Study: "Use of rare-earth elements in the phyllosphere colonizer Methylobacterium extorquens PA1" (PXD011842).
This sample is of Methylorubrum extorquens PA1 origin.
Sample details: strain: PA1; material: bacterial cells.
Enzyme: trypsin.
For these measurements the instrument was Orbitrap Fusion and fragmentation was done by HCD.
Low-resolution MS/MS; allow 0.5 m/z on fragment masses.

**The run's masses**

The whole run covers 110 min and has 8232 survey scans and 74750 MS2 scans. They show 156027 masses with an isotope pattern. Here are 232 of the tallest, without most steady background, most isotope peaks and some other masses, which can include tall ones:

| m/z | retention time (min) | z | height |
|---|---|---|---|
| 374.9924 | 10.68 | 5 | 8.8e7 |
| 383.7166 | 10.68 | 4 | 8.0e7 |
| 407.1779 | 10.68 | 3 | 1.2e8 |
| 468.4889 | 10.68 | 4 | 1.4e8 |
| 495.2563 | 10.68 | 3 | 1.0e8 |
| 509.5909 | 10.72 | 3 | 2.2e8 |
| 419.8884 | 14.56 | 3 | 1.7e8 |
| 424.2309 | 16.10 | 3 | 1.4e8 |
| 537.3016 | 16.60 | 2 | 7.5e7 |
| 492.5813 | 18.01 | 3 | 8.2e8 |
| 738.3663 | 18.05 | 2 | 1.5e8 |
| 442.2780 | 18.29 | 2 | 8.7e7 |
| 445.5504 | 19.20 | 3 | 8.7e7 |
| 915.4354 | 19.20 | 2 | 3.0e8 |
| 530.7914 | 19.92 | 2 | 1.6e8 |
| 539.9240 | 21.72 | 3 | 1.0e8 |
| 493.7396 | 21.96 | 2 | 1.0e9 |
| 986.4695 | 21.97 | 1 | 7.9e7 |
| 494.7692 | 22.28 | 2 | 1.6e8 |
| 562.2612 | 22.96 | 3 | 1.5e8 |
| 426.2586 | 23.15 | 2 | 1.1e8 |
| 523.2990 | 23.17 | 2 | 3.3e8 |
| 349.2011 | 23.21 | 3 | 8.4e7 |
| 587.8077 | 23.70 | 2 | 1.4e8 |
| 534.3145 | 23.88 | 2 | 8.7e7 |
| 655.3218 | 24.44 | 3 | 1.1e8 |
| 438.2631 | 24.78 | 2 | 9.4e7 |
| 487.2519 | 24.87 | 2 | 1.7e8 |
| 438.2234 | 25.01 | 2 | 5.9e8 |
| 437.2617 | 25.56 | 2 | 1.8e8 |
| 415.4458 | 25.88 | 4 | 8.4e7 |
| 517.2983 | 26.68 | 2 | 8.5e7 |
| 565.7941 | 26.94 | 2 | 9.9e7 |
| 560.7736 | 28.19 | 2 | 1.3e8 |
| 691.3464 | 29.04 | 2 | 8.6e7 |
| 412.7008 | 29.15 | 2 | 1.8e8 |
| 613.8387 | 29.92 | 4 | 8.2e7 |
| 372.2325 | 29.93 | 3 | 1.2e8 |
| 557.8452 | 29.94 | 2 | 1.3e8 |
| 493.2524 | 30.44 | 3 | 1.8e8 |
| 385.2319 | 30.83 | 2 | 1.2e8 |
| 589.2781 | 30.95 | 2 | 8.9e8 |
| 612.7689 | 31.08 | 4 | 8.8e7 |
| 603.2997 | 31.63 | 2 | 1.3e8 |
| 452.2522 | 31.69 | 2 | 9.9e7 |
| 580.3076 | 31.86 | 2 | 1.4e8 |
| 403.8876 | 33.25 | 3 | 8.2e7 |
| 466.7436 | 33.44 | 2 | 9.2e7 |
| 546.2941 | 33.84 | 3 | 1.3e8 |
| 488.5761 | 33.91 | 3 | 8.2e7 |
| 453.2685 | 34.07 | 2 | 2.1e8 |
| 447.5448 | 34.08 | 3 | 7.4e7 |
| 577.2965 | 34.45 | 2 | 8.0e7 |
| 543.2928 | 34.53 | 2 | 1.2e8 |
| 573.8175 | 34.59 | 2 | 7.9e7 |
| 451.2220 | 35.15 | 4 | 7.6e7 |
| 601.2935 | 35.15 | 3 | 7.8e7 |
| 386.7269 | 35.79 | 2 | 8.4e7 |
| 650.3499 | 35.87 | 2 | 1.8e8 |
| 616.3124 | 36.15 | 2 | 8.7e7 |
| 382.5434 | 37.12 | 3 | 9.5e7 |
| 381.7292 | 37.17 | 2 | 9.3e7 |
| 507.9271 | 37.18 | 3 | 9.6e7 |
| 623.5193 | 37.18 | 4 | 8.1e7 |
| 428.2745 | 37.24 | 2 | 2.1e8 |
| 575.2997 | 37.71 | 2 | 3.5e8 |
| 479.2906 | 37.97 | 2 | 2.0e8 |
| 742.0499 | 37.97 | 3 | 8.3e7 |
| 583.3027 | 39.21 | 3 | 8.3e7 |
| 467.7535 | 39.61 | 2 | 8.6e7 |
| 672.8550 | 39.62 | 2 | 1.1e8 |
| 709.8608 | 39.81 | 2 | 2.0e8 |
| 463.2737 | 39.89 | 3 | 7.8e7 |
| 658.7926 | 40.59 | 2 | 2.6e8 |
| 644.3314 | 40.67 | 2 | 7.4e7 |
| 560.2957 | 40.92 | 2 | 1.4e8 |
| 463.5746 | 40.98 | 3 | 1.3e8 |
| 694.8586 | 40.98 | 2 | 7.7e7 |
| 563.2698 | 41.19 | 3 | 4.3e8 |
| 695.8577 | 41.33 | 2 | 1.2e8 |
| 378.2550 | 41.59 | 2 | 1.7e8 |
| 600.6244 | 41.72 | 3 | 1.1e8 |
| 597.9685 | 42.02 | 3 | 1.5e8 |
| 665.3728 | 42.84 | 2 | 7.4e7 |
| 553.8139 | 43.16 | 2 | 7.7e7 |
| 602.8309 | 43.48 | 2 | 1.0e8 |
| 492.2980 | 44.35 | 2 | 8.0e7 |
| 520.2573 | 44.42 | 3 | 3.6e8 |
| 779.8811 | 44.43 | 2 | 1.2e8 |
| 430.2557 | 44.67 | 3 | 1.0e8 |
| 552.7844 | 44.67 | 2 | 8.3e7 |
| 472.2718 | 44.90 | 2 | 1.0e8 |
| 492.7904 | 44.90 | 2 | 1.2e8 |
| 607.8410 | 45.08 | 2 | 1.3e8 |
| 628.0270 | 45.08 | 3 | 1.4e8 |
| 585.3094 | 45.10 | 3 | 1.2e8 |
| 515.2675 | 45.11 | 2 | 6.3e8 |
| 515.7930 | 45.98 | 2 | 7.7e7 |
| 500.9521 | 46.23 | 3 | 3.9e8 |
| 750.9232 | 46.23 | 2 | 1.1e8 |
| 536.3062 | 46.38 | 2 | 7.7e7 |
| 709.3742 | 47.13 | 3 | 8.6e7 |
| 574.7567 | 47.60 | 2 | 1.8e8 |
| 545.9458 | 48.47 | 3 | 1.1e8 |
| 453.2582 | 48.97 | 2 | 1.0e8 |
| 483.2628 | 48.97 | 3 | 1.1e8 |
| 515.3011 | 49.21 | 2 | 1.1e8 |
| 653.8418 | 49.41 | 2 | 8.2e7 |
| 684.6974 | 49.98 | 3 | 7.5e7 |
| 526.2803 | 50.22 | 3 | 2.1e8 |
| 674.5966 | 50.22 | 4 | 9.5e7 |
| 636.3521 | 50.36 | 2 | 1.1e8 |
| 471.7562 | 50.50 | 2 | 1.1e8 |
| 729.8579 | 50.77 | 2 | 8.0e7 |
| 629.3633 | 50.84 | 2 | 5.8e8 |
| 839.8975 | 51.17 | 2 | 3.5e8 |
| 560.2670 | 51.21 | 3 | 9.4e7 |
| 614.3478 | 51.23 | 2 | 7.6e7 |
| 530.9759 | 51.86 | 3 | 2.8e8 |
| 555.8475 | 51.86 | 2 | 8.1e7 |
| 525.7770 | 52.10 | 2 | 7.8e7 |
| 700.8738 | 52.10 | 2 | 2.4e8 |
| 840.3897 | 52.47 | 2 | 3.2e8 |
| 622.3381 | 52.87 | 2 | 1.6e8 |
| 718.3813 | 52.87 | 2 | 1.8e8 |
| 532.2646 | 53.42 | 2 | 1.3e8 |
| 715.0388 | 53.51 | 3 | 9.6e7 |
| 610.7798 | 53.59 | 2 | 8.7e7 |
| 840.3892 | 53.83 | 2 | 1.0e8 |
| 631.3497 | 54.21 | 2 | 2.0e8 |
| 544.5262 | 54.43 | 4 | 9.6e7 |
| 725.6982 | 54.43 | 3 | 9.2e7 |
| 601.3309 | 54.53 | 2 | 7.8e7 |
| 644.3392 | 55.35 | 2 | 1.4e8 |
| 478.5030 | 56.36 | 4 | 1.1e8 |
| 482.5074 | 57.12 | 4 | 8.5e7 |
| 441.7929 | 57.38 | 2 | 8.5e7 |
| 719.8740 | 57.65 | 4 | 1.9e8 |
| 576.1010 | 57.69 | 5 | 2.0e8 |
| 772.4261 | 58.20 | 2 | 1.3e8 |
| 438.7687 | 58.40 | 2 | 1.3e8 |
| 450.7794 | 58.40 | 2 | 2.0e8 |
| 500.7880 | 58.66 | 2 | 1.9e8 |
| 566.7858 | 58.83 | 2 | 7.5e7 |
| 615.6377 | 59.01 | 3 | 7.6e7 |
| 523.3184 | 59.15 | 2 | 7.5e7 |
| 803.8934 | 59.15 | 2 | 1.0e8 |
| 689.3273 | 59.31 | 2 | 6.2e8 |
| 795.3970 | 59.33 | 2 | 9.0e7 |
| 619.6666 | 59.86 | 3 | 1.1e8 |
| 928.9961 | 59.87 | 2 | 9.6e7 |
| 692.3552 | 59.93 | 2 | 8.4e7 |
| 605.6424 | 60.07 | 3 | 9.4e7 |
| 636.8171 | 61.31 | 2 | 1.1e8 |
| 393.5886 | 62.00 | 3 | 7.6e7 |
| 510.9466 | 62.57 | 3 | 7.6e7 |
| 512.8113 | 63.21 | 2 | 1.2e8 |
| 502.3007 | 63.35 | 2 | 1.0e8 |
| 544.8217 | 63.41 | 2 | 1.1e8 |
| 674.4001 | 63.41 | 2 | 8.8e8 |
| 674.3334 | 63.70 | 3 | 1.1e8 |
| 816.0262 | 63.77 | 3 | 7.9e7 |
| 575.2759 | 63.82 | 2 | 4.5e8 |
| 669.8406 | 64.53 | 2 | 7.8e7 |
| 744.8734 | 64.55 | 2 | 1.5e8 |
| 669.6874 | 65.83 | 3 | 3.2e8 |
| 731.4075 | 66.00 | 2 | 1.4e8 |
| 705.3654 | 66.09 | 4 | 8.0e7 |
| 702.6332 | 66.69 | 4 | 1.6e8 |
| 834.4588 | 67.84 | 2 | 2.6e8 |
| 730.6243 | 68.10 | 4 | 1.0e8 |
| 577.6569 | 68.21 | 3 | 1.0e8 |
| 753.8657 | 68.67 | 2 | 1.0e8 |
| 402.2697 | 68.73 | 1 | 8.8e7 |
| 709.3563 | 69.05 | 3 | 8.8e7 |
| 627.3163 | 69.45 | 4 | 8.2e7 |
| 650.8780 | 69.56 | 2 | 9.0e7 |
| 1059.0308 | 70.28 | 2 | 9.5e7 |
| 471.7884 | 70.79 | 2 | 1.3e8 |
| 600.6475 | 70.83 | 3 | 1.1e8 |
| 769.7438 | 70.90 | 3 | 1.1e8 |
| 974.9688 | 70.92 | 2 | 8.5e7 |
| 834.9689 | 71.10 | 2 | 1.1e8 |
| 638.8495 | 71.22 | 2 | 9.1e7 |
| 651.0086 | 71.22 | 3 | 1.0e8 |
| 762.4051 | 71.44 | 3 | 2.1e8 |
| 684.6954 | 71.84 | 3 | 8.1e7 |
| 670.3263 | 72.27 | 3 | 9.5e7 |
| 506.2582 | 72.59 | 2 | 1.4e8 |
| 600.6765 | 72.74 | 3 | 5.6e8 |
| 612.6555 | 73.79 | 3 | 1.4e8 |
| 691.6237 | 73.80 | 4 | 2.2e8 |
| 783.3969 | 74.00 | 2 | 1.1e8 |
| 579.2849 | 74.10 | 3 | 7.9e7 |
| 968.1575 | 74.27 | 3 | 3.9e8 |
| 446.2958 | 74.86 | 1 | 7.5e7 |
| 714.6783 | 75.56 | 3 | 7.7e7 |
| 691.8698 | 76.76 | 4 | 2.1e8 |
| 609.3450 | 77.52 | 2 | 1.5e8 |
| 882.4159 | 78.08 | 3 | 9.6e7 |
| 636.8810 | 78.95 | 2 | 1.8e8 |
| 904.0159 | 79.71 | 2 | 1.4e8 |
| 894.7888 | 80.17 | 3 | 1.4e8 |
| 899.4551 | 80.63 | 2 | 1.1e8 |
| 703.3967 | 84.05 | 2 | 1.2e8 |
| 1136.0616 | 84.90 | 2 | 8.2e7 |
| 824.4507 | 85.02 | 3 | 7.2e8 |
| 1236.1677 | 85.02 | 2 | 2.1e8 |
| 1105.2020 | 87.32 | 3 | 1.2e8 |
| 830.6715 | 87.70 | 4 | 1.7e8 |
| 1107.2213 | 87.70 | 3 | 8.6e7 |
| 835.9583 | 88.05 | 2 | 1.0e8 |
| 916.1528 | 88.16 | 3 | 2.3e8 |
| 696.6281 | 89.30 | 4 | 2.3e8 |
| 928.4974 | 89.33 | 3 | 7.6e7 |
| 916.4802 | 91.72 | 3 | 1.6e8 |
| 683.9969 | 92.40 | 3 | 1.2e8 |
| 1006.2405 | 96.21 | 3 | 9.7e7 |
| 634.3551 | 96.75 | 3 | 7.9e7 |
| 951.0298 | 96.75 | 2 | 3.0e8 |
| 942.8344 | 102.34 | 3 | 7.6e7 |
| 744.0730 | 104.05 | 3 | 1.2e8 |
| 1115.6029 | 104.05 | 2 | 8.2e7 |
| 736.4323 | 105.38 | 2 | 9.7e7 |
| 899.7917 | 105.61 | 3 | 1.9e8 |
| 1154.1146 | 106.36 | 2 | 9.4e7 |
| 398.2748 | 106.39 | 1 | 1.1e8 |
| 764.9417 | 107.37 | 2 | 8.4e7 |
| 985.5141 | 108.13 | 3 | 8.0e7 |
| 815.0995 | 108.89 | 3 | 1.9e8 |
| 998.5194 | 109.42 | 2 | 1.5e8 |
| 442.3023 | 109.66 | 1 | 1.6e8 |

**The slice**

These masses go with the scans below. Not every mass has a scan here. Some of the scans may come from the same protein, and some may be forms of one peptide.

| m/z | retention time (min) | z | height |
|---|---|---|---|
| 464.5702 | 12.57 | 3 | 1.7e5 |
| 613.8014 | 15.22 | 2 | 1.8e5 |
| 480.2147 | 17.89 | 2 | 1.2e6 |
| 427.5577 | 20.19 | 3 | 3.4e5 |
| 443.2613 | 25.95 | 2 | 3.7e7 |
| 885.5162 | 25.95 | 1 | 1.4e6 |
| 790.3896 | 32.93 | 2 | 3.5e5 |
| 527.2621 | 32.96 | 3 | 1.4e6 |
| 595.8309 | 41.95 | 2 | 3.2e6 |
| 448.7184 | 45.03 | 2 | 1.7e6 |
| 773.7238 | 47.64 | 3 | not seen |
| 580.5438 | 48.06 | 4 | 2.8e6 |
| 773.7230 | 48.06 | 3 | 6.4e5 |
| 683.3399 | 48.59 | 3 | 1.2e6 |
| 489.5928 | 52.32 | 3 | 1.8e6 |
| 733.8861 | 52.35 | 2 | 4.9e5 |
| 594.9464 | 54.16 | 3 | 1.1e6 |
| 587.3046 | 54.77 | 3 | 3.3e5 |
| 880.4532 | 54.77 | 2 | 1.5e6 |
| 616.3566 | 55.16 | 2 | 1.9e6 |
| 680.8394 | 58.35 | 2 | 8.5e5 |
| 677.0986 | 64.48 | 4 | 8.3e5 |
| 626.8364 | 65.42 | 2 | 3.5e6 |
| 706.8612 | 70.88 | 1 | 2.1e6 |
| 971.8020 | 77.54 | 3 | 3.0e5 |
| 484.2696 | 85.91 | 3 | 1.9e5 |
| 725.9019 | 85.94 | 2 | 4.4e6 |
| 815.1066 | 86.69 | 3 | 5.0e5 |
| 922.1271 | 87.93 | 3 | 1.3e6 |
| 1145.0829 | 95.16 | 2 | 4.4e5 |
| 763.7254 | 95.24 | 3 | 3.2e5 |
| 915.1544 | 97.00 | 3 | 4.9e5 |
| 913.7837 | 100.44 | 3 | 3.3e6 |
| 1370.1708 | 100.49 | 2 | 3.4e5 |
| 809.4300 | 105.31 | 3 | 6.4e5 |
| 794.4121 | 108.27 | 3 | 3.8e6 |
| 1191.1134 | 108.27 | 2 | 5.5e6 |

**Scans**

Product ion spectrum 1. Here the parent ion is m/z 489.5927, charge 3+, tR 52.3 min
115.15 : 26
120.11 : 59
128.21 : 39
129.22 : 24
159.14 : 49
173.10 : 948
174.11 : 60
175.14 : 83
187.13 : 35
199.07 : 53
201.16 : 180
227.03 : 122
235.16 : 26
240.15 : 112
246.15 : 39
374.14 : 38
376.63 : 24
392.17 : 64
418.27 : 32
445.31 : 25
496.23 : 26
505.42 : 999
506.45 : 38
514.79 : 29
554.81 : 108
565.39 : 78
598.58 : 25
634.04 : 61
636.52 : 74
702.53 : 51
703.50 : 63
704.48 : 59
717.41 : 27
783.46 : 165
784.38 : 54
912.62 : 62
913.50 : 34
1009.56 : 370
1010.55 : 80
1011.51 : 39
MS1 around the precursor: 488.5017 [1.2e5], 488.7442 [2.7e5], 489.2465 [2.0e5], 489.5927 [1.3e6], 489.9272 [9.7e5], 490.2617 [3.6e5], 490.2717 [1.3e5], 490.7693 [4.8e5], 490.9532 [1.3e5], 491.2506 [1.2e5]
Assignments: y1 175.14, y3 418.27, y4 565.39, y5 636.52, y6 783.46, y6++ 392.17, y7 912.62, y8 1009.56, y8++ 505.42, y9++ 554.81, y10++ 598.58, y11++ 634.04, b2 201.16, a2 173.10, Imm-F 120.11, y6 isotope 784.38, y7 isotope 913.50, y8 isotope 1010.55
Assignment: TVASVPEFAFKDR - firm
From: Diacylglycerol kinase (dmrA, A0A1S1P1D0, Methylorubrum extorquens)

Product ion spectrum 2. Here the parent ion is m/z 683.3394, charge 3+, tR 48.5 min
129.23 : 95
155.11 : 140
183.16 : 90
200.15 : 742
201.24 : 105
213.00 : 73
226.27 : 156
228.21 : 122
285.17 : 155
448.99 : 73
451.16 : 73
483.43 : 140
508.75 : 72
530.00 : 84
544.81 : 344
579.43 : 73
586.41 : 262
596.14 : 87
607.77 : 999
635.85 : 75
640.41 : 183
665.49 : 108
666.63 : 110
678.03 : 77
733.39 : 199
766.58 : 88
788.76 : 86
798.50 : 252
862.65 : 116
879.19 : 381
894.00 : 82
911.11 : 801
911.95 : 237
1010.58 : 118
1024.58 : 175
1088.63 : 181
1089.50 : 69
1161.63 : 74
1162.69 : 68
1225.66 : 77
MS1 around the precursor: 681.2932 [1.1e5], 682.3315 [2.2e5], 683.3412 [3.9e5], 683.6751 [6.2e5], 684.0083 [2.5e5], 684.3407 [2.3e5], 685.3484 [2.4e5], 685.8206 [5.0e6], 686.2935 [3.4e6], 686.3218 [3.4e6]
Assignments: y9 1088.63, y9++ 544.81, y10 1225.66, y13++ 798.50, y14++ 862.65, y15++ 911.11, y15+++ 607.77, b2 228.21, a2 200.15, y9 isotope 1089.50
Assignment: NIPQEQIHPAVM[+15.9949]IEC[+57.0215]PR - good
From: Protein-export protein SecB (secB, A0A1S1P824, Methylorubrum extorquens)

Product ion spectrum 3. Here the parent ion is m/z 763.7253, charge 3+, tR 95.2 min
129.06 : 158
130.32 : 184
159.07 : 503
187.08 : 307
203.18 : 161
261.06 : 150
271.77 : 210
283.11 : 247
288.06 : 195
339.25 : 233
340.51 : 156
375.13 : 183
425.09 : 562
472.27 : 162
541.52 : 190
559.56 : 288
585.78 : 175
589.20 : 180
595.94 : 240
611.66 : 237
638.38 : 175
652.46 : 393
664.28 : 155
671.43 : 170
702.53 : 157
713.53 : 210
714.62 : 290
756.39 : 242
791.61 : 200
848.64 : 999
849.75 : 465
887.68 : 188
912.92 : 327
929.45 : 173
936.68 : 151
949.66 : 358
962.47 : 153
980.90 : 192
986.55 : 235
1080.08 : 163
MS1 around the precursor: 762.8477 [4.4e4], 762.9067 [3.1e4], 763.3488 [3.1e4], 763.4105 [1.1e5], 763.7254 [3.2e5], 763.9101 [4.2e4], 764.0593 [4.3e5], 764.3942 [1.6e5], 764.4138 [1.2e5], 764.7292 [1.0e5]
Assignments: y5 638.38, y7 848.64, y7++ 425.09, y8 949.66, y11++ 652.46, b10 986.55, a2 or y1-H2O 129.06, Imm-W 159.07, y7 isotope 849.75
Assignment: VGDINGMLGEPAWTPIQYVTK - good
From: Trehalose-6-phosphate synthase (otsA, A0A1S1P7S5, Methylorubrum extorquens)

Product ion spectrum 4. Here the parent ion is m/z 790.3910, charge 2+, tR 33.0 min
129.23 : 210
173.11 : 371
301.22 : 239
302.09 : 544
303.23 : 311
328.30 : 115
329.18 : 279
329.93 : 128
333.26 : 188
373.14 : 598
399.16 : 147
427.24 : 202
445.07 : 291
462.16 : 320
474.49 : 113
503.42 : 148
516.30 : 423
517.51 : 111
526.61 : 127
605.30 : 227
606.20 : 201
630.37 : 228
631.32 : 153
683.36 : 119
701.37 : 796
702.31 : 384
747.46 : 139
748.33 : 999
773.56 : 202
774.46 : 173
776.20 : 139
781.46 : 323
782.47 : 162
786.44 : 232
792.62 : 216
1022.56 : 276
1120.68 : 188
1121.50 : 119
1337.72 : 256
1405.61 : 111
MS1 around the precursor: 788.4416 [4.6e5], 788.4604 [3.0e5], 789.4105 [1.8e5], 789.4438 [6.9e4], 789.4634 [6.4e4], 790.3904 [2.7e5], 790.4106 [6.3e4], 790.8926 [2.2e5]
Assignments: y4 503.42, y9 1120.68, b12 1405.61, parent-H2O++ 781.46, y9 isotope 1121.50
Assignment: SRSEVPEYEQLSR - good
From: Trehalose-6-phosphate synthase (otsA, A0A1S1P7S5, Methylorubrum extorquens)

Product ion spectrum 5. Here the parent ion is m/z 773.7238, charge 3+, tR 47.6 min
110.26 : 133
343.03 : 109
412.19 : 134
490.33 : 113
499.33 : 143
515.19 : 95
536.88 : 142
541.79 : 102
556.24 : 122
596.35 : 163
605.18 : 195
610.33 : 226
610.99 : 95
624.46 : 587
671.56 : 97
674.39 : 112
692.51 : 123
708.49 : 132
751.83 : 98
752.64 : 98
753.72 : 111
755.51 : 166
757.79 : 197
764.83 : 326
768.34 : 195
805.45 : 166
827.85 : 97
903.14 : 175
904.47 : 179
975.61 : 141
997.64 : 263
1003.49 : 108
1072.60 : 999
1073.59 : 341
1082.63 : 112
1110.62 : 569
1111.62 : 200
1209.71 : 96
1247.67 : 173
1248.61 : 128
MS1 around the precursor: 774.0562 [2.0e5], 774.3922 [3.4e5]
Assignments: y5 674.39, y6 805.45, y7 904.47, y8 975.61, y9 1072.60, y9++ 536.88, y10 1209.71, y10++ 605.18, y15++ 903.14, b8 997.64, b8++ 499.33, b9 1110.62, b9++ 556.24, b10 1247.67, b10++ 624.46, b12++ 708.49, b13++ 757.79, y10-H2O++ or y15-H2O+++ 596.35, Imm-H 110.26, y9 isotope 1073.59, b9 isotope 1111.62, b10 isotope 1248.61
Assignment: MRNIPQEQIHPAVMIEC[+57.0215]PR - good
From: Protein-export protein SecB (secB, A0A1S1P824, Methylorubrum extorquens)

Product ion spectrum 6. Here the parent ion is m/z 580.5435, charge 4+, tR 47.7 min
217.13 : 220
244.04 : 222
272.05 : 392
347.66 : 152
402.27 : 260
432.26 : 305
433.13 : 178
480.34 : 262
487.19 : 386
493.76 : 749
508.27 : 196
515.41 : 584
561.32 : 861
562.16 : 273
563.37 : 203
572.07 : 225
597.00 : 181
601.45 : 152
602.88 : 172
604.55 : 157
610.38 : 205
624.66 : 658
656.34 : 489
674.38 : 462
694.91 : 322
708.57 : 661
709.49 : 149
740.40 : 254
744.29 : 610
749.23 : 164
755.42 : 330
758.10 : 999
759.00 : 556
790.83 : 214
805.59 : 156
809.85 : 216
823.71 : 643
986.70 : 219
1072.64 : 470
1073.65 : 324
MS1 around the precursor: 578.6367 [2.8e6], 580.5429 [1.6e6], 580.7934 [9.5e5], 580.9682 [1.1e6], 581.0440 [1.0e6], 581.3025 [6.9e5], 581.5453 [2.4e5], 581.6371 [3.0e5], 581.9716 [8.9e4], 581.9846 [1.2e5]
Same neutral mass as scan 5, in a different charge state and at about the same time. Shared peaks include scan 5's b10++, b12++, b13++, y5, y6 and y9.
Assignments: y2 272.05, y3 432.26, y4 561.32, y5 674.38, y6 805.59, y9 1072.64, y13++ 790.83, b3 402.27, b4 515.41, b6 740.40, b10++ 624.66, b12++ 708.57, b13++ 758.10, b14++ 823.71, y4 isotope 562.16, y9 isotope 1073.65
Assignment: MRNIPQEQIHPAVMIEC[+57.0215]PR - firm
From: Protein-export protein SecB (secB, A0A1S1P824, Methylorubrum extorquens)

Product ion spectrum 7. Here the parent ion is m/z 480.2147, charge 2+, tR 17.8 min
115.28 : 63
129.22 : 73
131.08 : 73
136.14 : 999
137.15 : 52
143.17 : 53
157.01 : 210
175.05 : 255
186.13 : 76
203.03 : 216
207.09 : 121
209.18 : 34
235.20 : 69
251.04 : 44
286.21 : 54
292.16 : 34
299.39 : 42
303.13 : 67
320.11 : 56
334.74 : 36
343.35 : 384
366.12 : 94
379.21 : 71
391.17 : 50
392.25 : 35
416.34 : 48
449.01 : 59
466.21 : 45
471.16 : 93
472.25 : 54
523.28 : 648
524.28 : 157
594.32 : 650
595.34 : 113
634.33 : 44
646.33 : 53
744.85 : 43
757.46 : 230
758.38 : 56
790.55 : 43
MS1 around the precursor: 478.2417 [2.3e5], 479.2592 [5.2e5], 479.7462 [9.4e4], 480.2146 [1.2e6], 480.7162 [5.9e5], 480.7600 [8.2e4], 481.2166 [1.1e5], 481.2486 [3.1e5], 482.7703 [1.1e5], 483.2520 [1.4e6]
Assignments: y2 303.13, y3 466.21, y4 523.28, y5 594.32, y6 757.46, y6++ 379.21, b2 203.03, b3 366.12, y1-H2O 157.01, y2-NH3 286.21, a2 or y1 175.05, parent-H2O++ 471.16, Imm-Y 136.14, y4 isotope 524.28, y5 isotope 595.34, y6 isotope 758.38
Assignment: SDYAGYQR - firm
From: Trehalose-6-phosphate synthase (otsA, A0A1S1P7S5, Methylorubrum extorquens)

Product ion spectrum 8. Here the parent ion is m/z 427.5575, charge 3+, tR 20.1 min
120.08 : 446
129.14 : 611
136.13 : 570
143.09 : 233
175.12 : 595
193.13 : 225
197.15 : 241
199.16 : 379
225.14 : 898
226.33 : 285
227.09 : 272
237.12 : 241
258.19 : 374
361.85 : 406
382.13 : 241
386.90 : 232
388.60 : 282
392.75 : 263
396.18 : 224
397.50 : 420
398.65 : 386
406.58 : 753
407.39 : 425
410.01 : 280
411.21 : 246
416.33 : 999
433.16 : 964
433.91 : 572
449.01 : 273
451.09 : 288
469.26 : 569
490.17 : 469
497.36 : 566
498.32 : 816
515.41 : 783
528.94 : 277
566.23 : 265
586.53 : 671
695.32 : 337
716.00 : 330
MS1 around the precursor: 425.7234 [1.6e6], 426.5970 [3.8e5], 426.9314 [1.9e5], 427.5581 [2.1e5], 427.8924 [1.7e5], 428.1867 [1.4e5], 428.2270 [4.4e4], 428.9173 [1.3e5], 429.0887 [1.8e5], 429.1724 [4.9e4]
Assignments: y1 175.12, y3 416.33, y4 515.41, y4++ 258.19, y5 586.53, y9++ 528.94, b2 225.14, b4 469.26, b5 566.23, b6 695.32, b8++ 433.16, b9++ 490.17, y4-H2O 497.36, a2 197.15
Assignment: SHEDPEAVLKR - firm
From: Diacylglycerol kinase (dmrA, A0A1S1P1D0, Methylorubrum extorquens)

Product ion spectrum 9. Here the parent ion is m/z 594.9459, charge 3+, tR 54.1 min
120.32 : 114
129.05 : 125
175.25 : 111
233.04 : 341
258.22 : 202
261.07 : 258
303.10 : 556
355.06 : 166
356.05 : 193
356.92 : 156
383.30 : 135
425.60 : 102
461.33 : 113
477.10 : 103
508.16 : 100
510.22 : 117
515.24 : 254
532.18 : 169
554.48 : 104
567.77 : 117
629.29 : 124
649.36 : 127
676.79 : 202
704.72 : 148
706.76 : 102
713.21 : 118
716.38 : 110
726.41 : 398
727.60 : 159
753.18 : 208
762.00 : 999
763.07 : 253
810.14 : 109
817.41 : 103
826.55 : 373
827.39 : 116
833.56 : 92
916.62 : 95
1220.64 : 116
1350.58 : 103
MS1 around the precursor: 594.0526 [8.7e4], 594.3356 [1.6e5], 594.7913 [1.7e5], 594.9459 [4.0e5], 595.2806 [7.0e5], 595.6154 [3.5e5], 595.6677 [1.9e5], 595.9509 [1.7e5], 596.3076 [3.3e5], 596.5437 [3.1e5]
Assignments: y1 175.25, y2 303.10, y4 515.24, y4++ 258.22, y5 629.29, y6 716.38, y11++ 676.79, y12++ 726.41, y13++ 762.00, y14++ 826.55, b2 261.07, b7++ 425.60, y10-NH3 1220.64, y14-H2O++ 817.41, a2 233.04
Assignment: MEAVDRFFASNPDQR - firm
From: Trehalose-6-phosphate synthase (otsA, A0A1S1P7S5, Methylorubrum extorquens)

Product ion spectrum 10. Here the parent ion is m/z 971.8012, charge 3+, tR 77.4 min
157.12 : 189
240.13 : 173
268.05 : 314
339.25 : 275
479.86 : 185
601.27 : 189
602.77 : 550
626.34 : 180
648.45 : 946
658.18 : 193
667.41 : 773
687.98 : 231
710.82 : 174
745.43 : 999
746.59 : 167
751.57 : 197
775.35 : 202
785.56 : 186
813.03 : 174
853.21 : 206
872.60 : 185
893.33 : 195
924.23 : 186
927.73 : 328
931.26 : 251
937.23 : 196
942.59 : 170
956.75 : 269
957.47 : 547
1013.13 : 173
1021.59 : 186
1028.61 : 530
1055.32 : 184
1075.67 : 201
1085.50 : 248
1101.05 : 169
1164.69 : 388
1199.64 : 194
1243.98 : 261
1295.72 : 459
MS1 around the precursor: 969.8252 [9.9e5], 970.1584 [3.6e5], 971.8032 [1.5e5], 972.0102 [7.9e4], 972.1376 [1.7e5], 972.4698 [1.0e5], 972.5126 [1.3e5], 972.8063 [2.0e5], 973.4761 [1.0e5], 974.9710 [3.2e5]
Assignments: y6 648.45, y7 745.43, y9 957.47, y10 1028.61, y13 1295.72, b10 1075.67, b11++ 602.77, b12++ 667.41, b21++ 1085.50, y1-H2O 157.12, b14-H2O++ 751.57, y7 isotope 746.59
Assignment: YGEFGHIATVEEVSVPGLAPDPGSEAER - good
From: Acetylornithine deacetylase (argE, A0A2N9AZA1, Methylorubrum extorquens)

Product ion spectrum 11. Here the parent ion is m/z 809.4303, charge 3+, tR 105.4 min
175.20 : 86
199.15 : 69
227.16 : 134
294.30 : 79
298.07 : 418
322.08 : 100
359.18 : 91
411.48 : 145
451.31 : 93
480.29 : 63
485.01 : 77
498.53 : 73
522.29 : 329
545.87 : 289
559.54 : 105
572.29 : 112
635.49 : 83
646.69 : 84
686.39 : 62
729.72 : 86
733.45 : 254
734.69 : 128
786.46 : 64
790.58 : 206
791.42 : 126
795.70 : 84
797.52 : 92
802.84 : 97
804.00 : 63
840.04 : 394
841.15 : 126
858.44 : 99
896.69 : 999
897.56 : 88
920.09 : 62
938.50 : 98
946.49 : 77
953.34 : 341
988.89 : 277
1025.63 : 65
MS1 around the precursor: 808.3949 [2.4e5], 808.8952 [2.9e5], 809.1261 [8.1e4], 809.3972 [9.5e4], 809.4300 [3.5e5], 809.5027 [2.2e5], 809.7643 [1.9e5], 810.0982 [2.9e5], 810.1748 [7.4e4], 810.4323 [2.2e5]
Assignments: y1 175.20, y3 359.18, y5 559.54, y9++ 545.87, y12++ 733.45, y13++ 790.58, y14++ 840.04, y15++ 896.69, y16++ 953.34, y17++ 988.89, b3 322.08, b4 451.31, b5 522.29, b6 635.49, b18-H2O++ 1025.63, a3 294.30
Assignment: [-17.0265]-QLPEALLVNPYDRFEVAEAIR - firm
From: Trehalose-6-phosphate synthase (otsA, A0A1S1P7S5, Methylorubrum extorquens)

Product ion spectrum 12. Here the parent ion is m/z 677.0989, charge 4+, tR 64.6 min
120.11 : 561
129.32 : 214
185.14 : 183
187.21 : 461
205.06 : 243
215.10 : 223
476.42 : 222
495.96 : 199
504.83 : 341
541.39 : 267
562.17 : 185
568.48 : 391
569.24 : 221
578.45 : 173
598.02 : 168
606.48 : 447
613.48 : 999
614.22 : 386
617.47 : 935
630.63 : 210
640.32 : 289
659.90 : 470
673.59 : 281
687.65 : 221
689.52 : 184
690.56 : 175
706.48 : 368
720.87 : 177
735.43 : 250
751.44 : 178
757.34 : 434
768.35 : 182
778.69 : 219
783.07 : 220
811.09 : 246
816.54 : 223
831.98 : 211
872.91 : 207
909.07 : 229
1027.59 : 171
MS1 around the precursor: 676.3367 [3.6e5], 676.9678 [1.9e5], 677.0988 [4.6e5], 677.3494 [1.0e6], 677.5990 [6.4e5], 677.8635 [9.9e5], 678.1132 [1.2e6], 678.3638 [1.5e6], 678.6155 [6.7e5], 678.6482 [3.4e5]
Assignments: y6 640.32, y7 768.35, y13++ 706.48, y14+++ 504.83, y23+++ 811.09, b2 205.06, b7 757.34, b12++ 598.02, y7-NH3 751.44, y5 or b11++ 541.39, Imm-F 120.11
Assignment: FGADLPRPGAVIVGEPTEMQVADAHK - good
From: Acetylornithine deacetylase (argE, A0A2N9AZA1, Methylorubrum extorquens)

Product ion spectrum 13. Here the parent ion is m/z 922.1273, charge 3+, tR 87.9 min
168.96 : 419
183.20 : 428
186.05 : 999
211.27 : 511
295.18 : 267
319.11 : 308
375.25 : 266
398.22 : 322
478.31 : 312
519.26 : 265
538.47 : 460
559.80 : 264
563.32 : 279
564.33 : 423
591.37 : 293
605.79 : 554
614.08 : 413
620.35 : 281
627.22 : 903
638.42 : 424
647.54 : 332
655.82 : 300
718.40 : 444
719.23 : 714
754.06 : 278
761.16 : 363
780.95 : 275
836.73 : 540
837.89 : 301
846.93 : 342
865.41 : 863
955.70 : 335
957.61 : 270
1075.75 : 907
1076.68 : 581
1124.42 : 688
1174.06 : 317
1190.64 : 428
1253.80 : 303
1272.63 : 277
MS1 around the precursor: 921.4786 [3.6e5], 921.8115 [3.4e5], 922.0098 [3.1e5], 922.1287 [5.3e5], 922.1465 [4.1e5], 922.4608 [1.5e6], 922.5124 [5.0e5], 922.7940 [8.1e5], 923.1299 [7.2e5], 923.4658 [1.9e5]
Assignments: y3 375.25, y6 718.40, y7 865.41, y9 1075.75, y9++ 538.47, y10 1190.64, b2 186.05, y9 isotope 1076.68
Assignment: GQLGLNGHLPWEGNTDPLFVEDVTR - good
From: Diacylglycerol kinase (dmrA, A0A1S1P1D0, Methylorubrum extorquens)

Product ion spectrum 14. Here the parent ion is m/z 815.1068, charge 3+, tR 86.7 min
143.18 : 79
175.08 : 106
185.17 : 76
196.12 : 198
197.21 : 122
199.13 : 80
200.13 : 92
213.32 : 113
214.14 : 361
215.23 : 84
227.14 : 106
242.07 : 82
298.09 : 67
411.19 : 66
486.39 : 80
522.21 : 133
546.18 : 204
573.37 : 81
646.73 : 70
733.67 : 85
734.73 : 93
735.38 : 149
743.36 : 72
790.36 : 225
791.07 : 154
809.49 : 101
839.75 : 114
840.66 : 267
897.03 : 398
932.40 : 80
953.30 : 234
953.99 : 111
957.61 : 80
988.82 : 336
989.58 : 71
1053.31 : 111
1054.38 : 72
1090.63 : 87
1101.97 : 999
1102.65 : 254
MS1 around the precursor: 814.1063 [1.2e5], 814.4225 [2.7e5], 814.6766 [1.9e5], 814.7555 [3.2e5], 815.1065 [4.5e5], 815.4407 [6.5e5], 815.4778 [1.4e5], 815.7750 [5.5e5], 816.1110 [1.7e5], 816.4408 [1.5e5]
Compared with scan 11, the neutral mass is about 17.03 Da heavier. Recurring here: that scan's y1, y9++, y12++, y13++, y14++, y16++ and y17++.
Assignments: y1 175.08, y9 1090.63, y9++ 546.18, y12++ 733.67, y13++ 790.36, y14++ 839.75, y16++ 953.30, y17++ 988.82, y18++ 1053.31, y19++ 1101.97, y19+++ 734.73, b2 242.07, b5-NH3 522.21, a2 214.14, parent-H2O+++ 809.49
Assignment: QLPEALLVNPYDRFEVAEAIR - good
From: Trehalose-6-phosphate synthase (otsA, A0A1S1P7S5, Methylorubrum extorquens)

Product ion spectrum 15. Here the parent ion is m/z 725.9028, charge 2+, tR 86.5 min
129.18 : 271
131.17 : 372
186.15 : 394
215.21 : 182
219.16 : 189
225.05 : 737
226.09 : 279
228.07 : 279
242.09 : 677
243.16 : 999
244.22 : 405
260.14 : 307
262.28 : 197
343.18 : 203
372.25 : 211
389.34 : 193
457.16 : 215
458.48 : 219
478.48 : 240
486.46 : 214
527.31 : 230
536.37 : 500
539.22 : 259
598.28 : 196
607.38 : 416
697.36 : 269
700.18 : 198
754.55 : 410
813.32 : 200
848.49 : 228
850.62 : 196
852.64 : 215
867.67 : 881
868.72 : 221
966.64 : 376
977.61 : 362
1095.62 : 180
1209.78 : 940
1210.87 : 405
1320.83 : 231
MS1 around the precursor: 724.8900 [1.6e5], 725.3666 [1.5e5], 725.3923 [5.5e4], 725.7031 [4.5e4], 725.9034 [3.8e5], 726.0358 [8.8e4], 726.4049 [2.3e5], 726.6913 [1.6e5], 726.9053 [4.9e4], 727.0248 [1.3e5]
Assignments: y2 260.14, y3 389.34, y4 536.37, y5 607.38, y6 754.55, y7 867.67, y8 966.64, y9 1095.62, y10 1209.78, b2 242.09, b6 697.36, y1-H2O 129.18, y3-NH3 372.25, y7-NH3 850.62, y11-NH3 1320.83, b2-NH3 225.05, a4 457.16, y7 isotope 868.72, y10 isotope 1210.87
Assignment: IQNEVLFAFELK - firm
From: Protein-export protein SecB (secB, A0A1S1P824, Methylorubrum extorquens)

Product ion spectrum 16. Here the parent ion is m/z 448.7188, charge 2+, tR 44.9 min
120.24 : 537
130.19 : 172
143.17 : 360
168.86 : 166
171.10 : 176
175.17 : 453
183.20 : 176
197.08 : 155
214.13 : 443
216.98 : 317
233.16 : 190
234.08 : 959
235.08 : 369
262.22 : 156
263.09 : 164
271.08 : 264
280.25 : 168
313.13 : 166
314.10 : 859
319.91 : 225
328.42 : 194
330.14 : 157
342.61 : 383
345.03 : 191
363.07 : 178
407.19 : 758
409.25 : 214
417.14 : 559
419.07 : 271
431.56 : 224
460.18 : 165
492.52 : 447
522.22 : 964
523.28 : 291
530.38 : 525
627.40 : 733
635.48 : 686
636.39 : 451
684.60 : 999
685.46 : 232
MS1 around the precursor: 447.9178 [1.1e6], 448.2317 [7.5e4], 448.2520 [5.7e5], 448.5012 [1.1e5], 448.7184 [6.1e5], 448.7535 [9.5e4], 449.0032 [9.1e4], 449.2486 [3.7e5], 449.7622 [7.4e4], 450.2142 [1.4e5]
Assignments: y1 175.17, y3 407.19, y4 522.22, y5 635.48, b2 262.22, a2 234.08, Imm-F 120.24, y4 isotope 523.28
Assignment: NFIDTMR - good
From: Trehalose-6-phosphate synthase (otsA, A0A1S1P7S5, Methylorubrum extorquens)

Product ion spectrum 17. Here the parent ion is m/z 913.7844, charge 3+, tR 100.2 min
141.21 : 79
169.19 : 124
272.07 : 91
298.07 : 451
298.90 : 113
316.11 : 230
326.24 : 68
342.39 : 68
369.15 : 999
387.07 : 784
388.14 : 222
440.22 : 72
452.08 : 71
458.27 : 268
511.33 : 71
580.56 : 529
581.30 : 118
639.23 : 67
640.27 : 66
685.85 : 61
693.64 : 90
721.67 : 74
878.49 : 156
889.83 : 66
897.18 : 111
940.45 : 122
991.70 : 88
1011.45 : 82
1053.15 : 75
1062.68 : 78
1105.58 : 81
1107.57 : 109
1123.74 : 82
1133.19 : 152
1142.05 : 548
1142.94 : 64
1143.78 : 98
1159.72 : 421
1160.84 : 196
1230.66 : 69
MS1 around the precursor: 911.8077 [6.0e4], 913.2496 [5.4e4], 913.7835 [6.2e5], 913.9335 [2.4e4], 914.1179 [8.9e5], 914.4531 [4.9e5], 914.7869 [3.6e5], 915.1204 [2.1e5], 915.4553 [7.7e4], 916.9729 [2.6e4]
Assignments: y6 693.64, y8 878.49, y9 991.70, y10 1062.68, y11 1159.72, y12 1230.66, y23++ 1142.05, b3 316.11, b4 387.07, b5 458.27, b3-H2O 298.07, b4-H2O 369.15, a11 940.45, y5 or y11++ 580.56, b4 isotope 388.14, y11 isotope 1160.84
Assignment: [+27.9949]-ADTAAPNGNGAQGQDLAPAINALAQYAK - tentative
From: Protein-export protein SecB (secB, A0A1S1P824, Methylorubrum extorquens), if the peptide is right

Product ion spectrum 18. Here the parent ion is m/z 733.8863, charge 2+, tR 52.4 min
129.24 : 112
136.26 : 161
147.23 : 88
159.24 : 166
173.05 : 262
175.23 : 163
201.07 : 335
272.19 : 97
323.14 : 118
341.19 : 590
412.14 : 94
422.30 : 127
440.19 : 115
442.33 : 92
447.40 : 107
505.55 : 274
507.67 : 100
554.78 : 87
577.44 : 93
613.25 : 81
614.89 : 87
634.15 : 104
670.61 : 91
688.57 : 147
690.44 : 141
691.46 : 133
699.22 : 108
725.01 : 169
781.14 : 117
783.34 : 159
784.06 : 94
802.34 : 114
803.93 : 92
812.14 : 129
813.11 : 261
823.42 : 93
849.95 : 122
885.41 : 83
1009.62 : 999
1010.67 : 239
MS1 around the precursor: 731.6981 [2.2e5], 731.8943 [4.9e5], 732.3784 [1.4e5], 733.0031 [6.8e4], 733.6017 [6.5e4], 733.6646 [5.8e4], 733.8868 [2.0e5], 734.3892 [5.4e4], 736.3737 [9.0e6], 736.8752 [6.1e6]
Same neutral mass as scan 1, at another charge and at about the same time. Recurring here: that scan's b2, y1, y6, y8, y8++, y9++ and y11++.
Assignments: y1 175.23, y6 783.34, y8 1009.62, y8++ 505.55, y9++ 554.78, y11++ 634.15, b2 201.07, b3 272.19, b4-H2O 341.19, b5-H2O 440.19, a2 173.05, parent-H2O++ 725.01, y8 isotope 1010.67
Assignment: TVASVPEFAFKDR - firm
From: Diacylglycerol kinase (dmrA, A0A1S1P1D0, Methylorubrum extorquens)

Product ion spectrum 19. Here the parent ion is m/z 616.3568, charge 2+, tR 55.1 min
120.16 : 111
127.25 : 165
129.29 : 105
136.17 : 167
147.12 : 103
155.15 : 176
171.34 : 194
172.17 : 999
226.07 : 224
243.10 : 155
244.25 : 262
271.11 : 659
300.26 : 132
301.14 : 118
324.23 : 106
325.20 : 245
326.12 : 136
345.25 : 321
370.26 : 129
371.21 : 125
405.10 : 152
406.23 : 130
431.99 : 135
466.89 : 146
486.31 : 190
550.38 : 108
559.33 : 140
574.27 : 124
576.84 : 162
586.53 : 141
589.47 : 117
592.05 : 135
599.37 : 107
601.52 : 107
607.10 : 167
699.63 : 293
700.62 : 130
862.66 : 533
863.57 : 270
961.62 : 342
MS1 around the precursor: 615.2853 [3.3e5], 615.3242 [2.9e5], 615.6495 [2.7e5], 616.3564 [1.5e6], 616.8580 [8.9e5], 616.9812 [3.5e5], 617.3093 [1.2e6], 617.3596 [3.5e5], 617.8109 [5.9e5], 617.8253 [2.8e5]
Assignments: y1 147.12, y2 244.25, y3 345.25, y5 586.53, y6 699.63, y7 862.66, y7++ 431.99, y8 961.62, b2 172.17, b3 271.11, b4 370.26, y1-H2O 129.29, b2-NH3 155.15, a3 243.10, Imm-Y 136.17, y6 isotope 700.62, y7 isotope 863.57
Assignment: GNVVYIQITPK - firm
From: Trehalose-6-phosphate synthase (otsA, A0A1S1P7S5, Methylorubrum extorquens)

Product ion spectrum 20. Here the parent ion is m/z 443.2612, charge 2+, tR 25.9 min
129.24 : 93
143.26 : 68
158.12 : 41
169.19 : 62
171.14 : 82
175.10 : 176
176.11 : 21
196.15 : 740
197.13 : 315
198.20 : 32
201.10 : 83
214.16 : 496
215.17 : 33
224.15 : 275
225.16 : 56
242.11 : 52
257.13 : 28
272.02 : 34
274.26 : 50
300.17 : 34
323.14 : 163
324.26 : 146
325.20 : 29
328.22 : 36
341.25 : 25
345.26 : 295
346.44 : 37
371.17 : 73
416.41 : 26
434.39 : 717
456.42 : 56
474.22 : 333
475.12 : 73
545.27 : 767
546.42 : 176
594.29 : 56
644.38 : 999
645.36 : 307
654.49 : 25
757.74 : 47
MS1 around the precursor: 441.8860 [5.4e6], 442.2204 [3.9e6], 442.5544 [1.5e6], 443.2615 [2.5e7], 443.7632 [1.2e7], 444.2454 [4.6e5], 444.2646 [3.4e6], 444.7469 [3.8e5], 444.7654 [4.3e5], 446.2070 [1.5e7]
Assignments: y1 175.10, y2 274.26, y3 345.26, y4 474.22, y5 545.27, y6 644.38, b2 242.11, b3 341.25, y1-NH3 158.12, y2-NH3 257.13, y3-NH3 328.22, b2-H2O 224.15, b3-H2O 323.14, b6-H2O 594.29, a2 214.16, parent-H2O++ 434.39, y4 isotope 475.12, y5 isotope 546.42, y6 isotope 645.36
Assignment: QIVAEAVR - firm
From: Protein-export protein SecB (secB, A0A1S1P824, Methylorubrum extorquens)

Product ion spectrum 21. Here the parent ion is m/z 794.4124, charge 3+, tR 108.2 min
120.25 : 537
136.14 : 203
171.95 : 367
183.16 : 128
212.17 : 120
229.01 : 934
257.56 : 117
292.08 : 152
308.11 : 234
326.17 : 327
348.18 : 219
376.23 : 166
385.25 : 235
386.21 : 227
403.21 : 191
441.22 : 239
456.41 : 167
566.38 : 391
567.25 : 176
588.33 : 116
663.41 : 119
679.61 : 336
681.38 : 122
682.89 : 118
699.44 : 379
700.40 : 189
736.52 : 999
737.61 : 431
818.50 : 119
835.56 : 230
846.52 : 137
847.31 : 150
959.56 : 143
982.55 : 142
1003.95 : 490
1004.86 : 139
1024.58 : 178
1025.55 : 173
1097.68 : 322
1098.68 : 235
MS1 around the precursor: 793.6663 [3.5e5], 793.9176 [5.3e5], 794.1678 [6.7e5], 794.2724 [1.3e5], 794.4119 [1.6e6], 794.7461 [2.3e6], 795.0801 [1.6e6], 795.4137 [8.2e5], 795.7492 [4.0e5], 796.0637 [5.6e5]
Assignments: y3 403.21, y4 566.38, y5 679.61, y6 736.52, y7 835.56, y8 982.55, y9 1097.68, y17++ 1003.95, b2 171.95, b3 229.01, b4 376.23, b8 846.52, b9 959.56, y3-H2O 385.25, b3-NH3 212.17, b5-NH3 456.41, a4 348.18, y7-NH3 or a8 818.50, Imm-F 120.25, Imm-Y 136.14, y4 isotope 567.25, y6 isotope 737.61, y9 isotope 1098.68
Assignment: NGGFPPLYIDPIDFVGLYQQK - firm
From: Protein-export protein SecB (secB, A0A1S1P824, Methylorubrum extorquens)

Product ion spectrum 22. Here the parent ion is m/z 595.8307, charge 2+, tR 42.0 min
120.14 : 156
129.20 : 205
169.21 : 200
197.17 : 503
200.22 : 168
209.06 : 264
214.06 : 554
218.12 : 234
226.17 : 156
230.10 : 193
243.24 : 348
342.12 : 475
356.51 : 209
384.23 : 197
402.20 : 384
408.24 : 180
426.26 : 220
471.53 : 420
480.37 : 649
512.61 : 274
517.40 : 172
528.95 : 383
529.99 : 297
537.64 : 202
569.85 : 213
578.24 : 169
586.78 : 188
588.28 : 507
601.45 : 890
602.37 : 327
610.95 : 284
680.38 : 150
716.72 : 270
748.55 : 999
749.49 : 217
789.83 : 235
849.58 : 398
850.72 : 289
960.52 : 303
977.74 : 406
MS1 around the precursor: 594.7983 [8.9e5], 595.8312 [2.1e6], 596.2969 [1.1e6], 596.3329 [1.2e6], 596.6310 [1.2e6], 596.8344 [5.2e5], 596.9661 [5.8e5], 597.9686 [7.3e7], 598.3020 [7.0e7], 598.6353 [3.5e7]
Assignments: y2 218.12, y4 402.20, y6 601.45, y7 748.55, y8 849.58, y9 977.74, b2 214.06, b3 342.12, y1-H2O 129.20, y2-H2O 200.22, y4-H2O 384.23, b2-NH3 197.17, b4-NH3 426.26, parent-H2O++ 586.78, Imm-F 120.14, y6 isotope 602.37, y7 isotope 749.49
Assignment: VNQTFAQALAK - firm
From: Trehalose-6-phosphate synthase (otsA, A0A1S1P7S5, Methylorubrum extorquens)

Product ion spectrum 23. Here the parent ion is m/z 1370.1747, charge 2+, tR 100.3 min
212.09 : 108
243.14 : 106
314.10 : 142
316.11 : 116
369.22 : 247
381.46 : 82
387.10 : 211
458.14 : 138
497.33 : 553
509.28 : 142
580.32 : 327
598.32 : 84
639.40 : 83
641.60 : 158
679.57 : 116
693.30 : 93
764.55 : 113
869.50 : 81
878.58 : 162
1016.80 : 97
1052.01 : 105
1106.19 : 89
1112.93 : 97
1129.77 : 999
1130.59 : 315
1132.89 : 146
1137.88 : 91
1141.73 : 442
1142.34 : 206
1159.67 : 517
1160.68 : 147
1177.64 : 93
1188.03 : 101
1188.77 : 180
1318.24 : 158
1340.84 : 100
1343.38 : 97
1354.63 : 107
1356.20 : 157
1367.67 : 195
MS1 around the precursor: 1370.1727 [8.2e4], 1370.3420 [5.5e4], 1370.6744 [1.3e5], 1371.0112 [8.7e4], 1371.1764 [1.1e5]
Assignments: y4 509.28, y5 580.32, y6 693.30, y7 764.55, y8 878.58, y11 1159.67, b3 316.11, b4 387.10, b5 458.14, b4-H2O 369.22, y23++ or y11-H2O 1141.73, y11 isotope 1160.68
Assignment: [+27.9949]-ADTAAPNGNGAQGQDLAPAINALAQYAK - tentative
From: Protein-export protein SecB (secB, A0A1S1P824, Methylorubrum extorquens), if the peptide is right

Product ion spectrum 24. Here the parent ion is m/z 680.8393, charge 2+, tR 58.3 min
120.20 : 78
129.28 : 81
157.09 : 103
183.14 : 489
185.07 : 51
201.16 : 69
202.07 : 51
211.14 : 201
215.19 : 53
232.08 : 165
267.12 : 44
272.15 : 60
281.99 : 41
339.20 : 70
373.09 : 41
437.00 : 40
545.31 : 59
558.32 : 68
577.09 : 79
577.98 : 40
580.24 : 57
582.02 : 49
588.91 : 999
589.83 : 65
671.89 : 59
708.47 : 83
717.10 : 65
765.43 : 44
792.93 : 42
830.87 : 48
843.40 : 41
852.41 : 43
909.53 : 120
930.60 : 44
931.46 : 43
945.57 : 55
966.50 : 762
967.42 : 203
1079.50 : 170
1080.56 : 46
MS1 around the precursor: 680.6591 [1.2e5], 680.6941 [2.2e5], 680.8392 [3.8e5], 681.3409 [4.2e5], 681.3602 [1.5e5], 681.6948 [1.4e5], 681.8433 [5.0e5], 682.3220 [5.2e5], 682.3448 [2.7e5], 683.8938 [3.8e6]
Assignments: y2 232.08, y6 708.47, y8 852.41, y9 909.53, y10 966.50, y11 1079.50, y12++ 588.91, b2 185.07, y2-NH3 215.19, a2 or y1-H2O 157.09, parent-H2O++ 671.89, y10 isotope 967.42, y11 isotope 1080.56
Assignment: AIPLGGGSMMVDGR - firm
From: Trehalose-6-phosphate synthase (otsA, A0A1S1P7S5, Methylorubrum extorquens)

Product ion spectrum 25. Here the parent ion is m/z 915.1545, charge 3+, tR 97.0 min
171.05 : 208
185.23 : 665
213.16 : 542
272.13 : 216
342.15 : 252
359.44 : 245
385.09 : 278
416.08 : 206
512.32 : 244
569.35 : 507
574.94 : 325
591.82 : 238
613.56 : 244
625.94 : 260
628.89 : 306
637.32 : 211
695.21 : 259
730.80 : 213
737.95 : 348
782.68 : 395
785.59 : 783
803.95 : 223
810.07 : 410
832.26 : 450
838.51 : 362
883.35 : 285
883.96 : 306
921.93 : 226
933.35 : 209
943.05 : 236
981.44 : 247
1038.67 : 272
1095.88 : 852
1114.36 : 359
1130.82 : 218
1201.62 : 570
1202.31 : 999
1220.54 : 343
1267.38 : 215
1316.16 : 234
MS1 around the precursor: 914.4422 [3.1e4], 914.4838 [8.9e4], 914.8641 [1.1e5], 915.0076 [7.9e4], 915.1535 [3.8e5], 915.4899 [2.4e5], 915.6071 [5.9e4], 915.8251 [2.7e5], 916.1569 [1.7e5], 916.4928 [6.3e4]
Assignments: y7 785.59, y13++ 782.68, y14++ 832.26, y16++ 981.44, y18++ 1095.88, y18+++ 730.80, y20++ 1201.62, y22++ 1316.16, b2 213.16, b3 342.15, a2 185.23
Assignment: LVEPDDLIWVHDYHLLPLASELR - good
From: Trehalose-6-phosphate synthase (otsA, A0A1S1P7S5, Methylorubrum extorquens)

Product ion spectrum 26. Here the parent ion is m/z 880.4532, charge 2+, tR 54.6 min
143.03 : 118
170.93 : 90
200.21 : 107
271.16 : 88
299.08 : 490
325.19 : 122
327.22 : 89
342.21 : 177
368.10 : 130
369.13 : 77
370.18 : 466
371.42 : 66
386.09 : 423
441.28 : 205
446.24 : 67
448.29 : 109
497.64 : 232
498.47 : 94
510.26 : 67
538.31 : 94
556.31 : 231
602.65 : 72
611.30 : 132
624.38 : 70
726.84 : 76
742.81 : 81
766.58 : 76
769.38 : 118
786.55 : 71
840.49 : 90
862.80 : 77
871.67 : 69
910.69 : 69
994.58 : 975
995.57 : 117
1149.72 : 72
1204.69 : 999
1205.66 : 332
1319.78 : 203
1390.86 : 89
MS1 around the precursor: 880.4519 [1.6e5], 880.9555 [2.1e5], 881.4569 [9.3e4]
Assignments: y4 448.29, y5 611.30, y7 769.38, y8 840.49, y10 994.58, y10++ 497.64, y12 1204.69, y13 1319.78, y14 1390.86, b3 299.08, b4 370.18, b5 441.28, b6 556.31, b8 766.58, b13 1149.72, y16-H2O++ 786.55, b6-H2O 538.31, a2 143.03, a3 271.16, a4 342.21, parent-H2O++ 871.67, y10 isotope 995.57, y12 isotope 1205.66
Assignment: AVQAADPLPGASAYSVSR - firm
From: Oxalate/formate MFS antiporter (BK022_12070, A0A1S1P0E9, Methylorubrum extorquens)

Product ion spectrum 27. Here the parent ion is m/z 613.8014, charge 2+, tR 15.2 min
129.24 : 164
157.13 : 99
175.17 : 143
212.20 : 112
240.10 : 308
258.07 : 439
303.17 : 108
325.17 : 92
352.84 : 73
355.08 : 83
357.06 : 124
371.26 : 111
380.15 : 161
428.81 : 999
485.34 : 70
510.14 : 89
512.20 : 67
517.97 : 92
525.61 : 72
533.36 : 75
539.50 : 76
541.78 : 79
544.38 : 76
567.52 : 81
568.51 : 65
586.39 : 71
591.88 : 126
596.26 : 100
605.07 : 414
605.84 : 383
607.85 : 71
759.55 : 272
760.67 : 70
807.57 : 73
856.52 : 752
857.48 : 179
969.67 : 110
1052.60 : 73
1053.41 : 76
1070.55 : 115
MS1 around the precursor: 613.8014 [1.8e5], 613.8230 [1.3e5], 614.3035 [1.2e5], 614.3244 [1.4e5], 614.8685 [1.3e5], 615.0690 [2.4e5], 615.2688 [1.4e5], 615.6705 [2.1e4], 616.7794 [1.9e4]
Assignments: y1 175.17, y9 1070.55, y1-H2O 157.13, y9-NH3 1053.41, a1 129.24, parent-H2O++ 605.07
Assignment: RQYSSAEMVR - fair; alternatively RTMQTFEASR - speculative
Another sequence also explains some of the peaks.
From: Oxalate/formate MFS antiporter (BK022_12070, A0A1S1P0E9, Methylorubrum extorquens), if the peptide is right

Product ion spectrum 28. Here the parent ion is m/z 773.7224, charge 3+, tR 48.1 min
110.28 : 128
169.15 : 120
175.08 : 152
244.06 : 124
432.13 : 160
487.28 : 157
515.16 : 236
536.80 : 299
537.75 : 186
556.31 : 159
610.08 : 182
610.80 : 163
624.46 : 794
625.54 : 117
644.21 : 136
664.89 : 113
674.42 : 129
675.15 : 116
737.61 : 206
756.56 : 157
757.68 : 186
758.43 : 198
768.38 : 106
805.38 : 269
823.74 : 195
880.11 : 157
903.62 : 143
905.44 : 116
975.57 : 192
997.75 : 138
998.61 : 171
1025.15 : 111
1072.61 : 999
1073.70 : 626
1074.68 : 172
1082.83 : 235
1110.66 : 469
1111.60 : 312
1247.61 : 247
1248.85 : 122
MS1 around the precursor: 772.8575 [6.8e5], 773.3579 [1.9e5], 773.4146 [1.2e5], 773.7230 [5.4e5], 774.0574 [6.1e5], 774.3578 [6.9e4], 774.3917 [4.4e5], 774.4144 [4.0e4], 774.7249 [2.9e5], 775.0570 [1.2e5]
Same neutral mass as scan 6, in a different charge state and at about the same time. The peaks in common include scan 6's b4, b10++, b14++, y3, y5, y6 and y9.
Assignments: y1 175.08, y3 432.13, y5 674.42, y6 805.38, y8 975.57, y9 1072.61, y9++ 536.80, b4 515.16, b9 1110.66, b10 1247.61, b10++ 624.46, b14++ 823.74, b15++ 880.11, a4 487.28, Imm-H 110.28, y9 isotope 1073.70, b9 isotope 1111.60
Assignment: MRNIPQEQIHPAVMIEC[+57.0215]PR - firm
From: Protein-export protein SecB (secB, A0A1S1P824, Methylorubrum extorquens)

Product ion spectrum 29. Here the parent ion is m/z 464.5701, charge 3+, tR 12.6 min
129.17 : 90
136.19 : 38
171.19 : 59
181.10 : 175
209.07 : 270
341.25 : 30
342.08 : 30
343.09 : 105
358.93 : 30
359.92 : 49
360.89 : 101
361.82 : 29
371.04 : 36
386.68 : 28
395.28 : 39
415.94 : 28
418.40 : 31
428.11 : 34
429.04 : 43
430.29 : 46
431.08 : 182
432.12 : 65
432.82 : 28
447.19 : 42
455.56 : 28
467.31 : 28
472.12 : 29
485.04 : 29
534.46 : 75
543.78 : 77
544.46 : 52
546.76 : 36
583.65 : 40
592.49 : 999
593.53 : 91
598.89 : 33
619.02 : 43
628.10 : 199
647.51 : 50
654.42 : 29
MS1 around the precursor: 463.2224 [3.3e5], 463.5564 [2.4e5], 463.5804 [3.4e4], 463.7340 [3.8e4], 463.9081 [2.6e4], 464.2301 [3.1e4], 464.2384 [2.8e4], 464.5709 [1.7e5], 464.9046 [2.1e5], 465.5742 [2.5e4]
Assignments: y10++ 543.78, y11++ 592.49, y12++ 628.10, b2 209.07, b7++ 360.89, y4-H2O 467.31, a2 181.10
Assignment: HAPC[+57.0215]AALGEGRRP - firm
From: DNA-3-methyladenine glycosylase I (KEC54_24090, A0AAX3WDK5, Methylorubrum extorquens)

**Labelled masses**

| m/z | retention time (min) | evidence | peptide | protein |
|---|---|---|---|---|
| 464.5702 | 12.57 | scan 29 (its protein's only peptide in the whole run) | HAPC[+57.0215]AALGEGRRP | DNA-3-methyladenine glycosylase I (A0AAX3WDK5) (rests on one peptide) |
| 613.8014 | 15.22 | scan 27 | RQYSSAEMVR (uncertain) | Oxalate/formate MFS antiporter (A0A1S1P0E9), if the peptide is right |
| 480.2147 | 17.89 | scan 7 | SDYAGYQR | otsA |
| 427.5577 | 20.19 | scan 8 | SHEDPEAVLKR | dmrA |
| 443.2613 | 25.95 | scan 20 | QIVAEAVR | secB |
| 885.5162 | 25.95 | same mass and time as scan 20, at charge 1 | QIVAEAVR | secB |
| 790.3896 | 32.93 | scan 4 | SRSEVPEYEQLSR | otsA |
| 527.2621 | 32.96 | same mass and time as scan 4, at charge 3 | SRSEVPEYEQLSR | otsA |
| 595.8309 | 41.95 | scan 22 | VNQTFAQALAK | otsA |
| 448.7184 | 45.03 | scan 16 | NFIDTMR | otsA |
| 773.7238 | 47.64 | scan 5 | MRNIPQEQIHPAVMIEC[+57.0215]PR | secB |
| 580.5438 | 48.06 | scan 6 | MRNIPQEQIHPAVMIEC[+57.0215]PR | secB |
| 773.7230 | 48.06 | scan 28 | MRNIPQEQIHPAVMIEC[+57.0215]PR | secB |
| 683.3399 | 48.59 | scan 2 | NIPQEQIHPAVM[+15.9949]IEC[+57.0215]PR | secB |
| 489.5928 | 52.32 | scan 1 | TVASVPEFAFKDR | dmrA |
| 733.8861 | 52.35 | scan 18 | TVASVPEFAFKDR | dmrA |
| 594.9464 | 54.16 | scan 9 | MEAVDRFFASNPDQR | otsA |
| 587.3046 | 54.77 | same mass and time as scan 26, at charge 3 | AVQAADPLPGASAYSVSR | Oxalate/formate MFS antiporter (A0A1S1P0E9) |
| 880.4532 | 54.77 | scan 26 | AVQAADPLPGASAYSVSR | Oxalate/formate MFS antiporter (A0A1S1P0E9) |
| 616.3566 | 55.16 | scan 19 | GNVVYIQITPK | otsA |
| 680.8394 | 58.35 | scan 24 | AIPLGGGSMMVDGR | otsA |
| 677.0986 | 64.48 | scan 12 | FGADLPRPGAVIVGEPTEMQVADAHK | argE |
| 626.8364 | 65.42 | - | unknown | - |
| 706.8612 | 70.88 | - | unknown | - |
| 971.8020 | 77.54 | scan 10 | YGEFGHIATVEEVSVPGLAPDPGSEAER | argE |
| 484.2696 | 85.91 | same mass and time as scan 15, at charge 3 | IQNEVLFAFELK | secB |
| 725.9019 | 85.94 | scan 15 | IQNEVLFAFELK | secB |
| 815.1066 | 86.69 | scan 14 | QLPEALLVNPYDRFEVAEAIR | otsA |
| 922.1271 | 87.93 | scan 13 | GQLGLNGHLPWEGNTDPLFVEDVTR | dmrA |
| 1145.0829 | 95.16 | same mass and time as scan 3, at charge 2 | VGDINGMLGEPAWTPIQYVTK | otsA |
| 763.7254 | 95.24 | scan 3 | VGDINGMLGEPAWTPIQYVTK | otsA |
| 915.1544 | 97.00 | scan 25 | LVEPDDLIWVHDYHLLPLASELR | otsA |
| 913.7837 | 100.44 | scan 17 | [+27.9949]-ADTAAPNGNGAQGQDLAPAINALAQYAK (only a guess) | secB, if the peptide is right |
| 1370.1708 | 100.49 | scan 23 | [+27.9949]-ADTAAPNGNGAQGQDLAPAINALAQYAK (only a guess) | secB, if the peptide is right |
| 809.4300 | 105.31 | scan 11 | [-17.0265]-QLPEALLVNPYDRFEVAEAIR | otsA |
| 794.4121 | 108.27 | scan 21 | NGGFPPLYIDPIDFVGLYQQK | secB |
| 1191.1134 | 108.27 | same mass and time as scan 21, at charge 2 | NGGFPPLYIDPIDFVGLYQQK | secB |

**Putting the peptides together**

- Scans 1, 8, 13 and 18: 3 peptides of Diacylglycerol kinase (dmrA, A0A1S1P1D0, Methylorubrum extorquens). These scans cover residues 14-38, 54-66 and 73-83 of its 135 residues.
- Scans 2, 5, 6, 15, 20, 21 and 28: 5 peptides of Protein-export protein SecB (secB, A0A1S1P824, Methylorubrum extorquens). These scans cover residues 79-90, 97-115 and 123-151 of its 168 residues. Scans 17 and 23 may belong here too.
- Scans 3, 4, 7, 9, 11, 14, 16, 19, 22, 24 and 25: 10 peptides of Trehalose-6-phosphate synthase (otsA, A0A1S1P7S5, Methylorubrum extorquens). These scans cover residues 104-145, 200-220, 278-316, 322-342 and 398-418 of its 474 residues.
- Scans 10 and 12: 2 peptides of Acetylornithine deacetylase (argE, A0A2N9AZA1, Methylorubrum extorquens). These scans cover residues 156-181 and 295-322 of its 391 residues.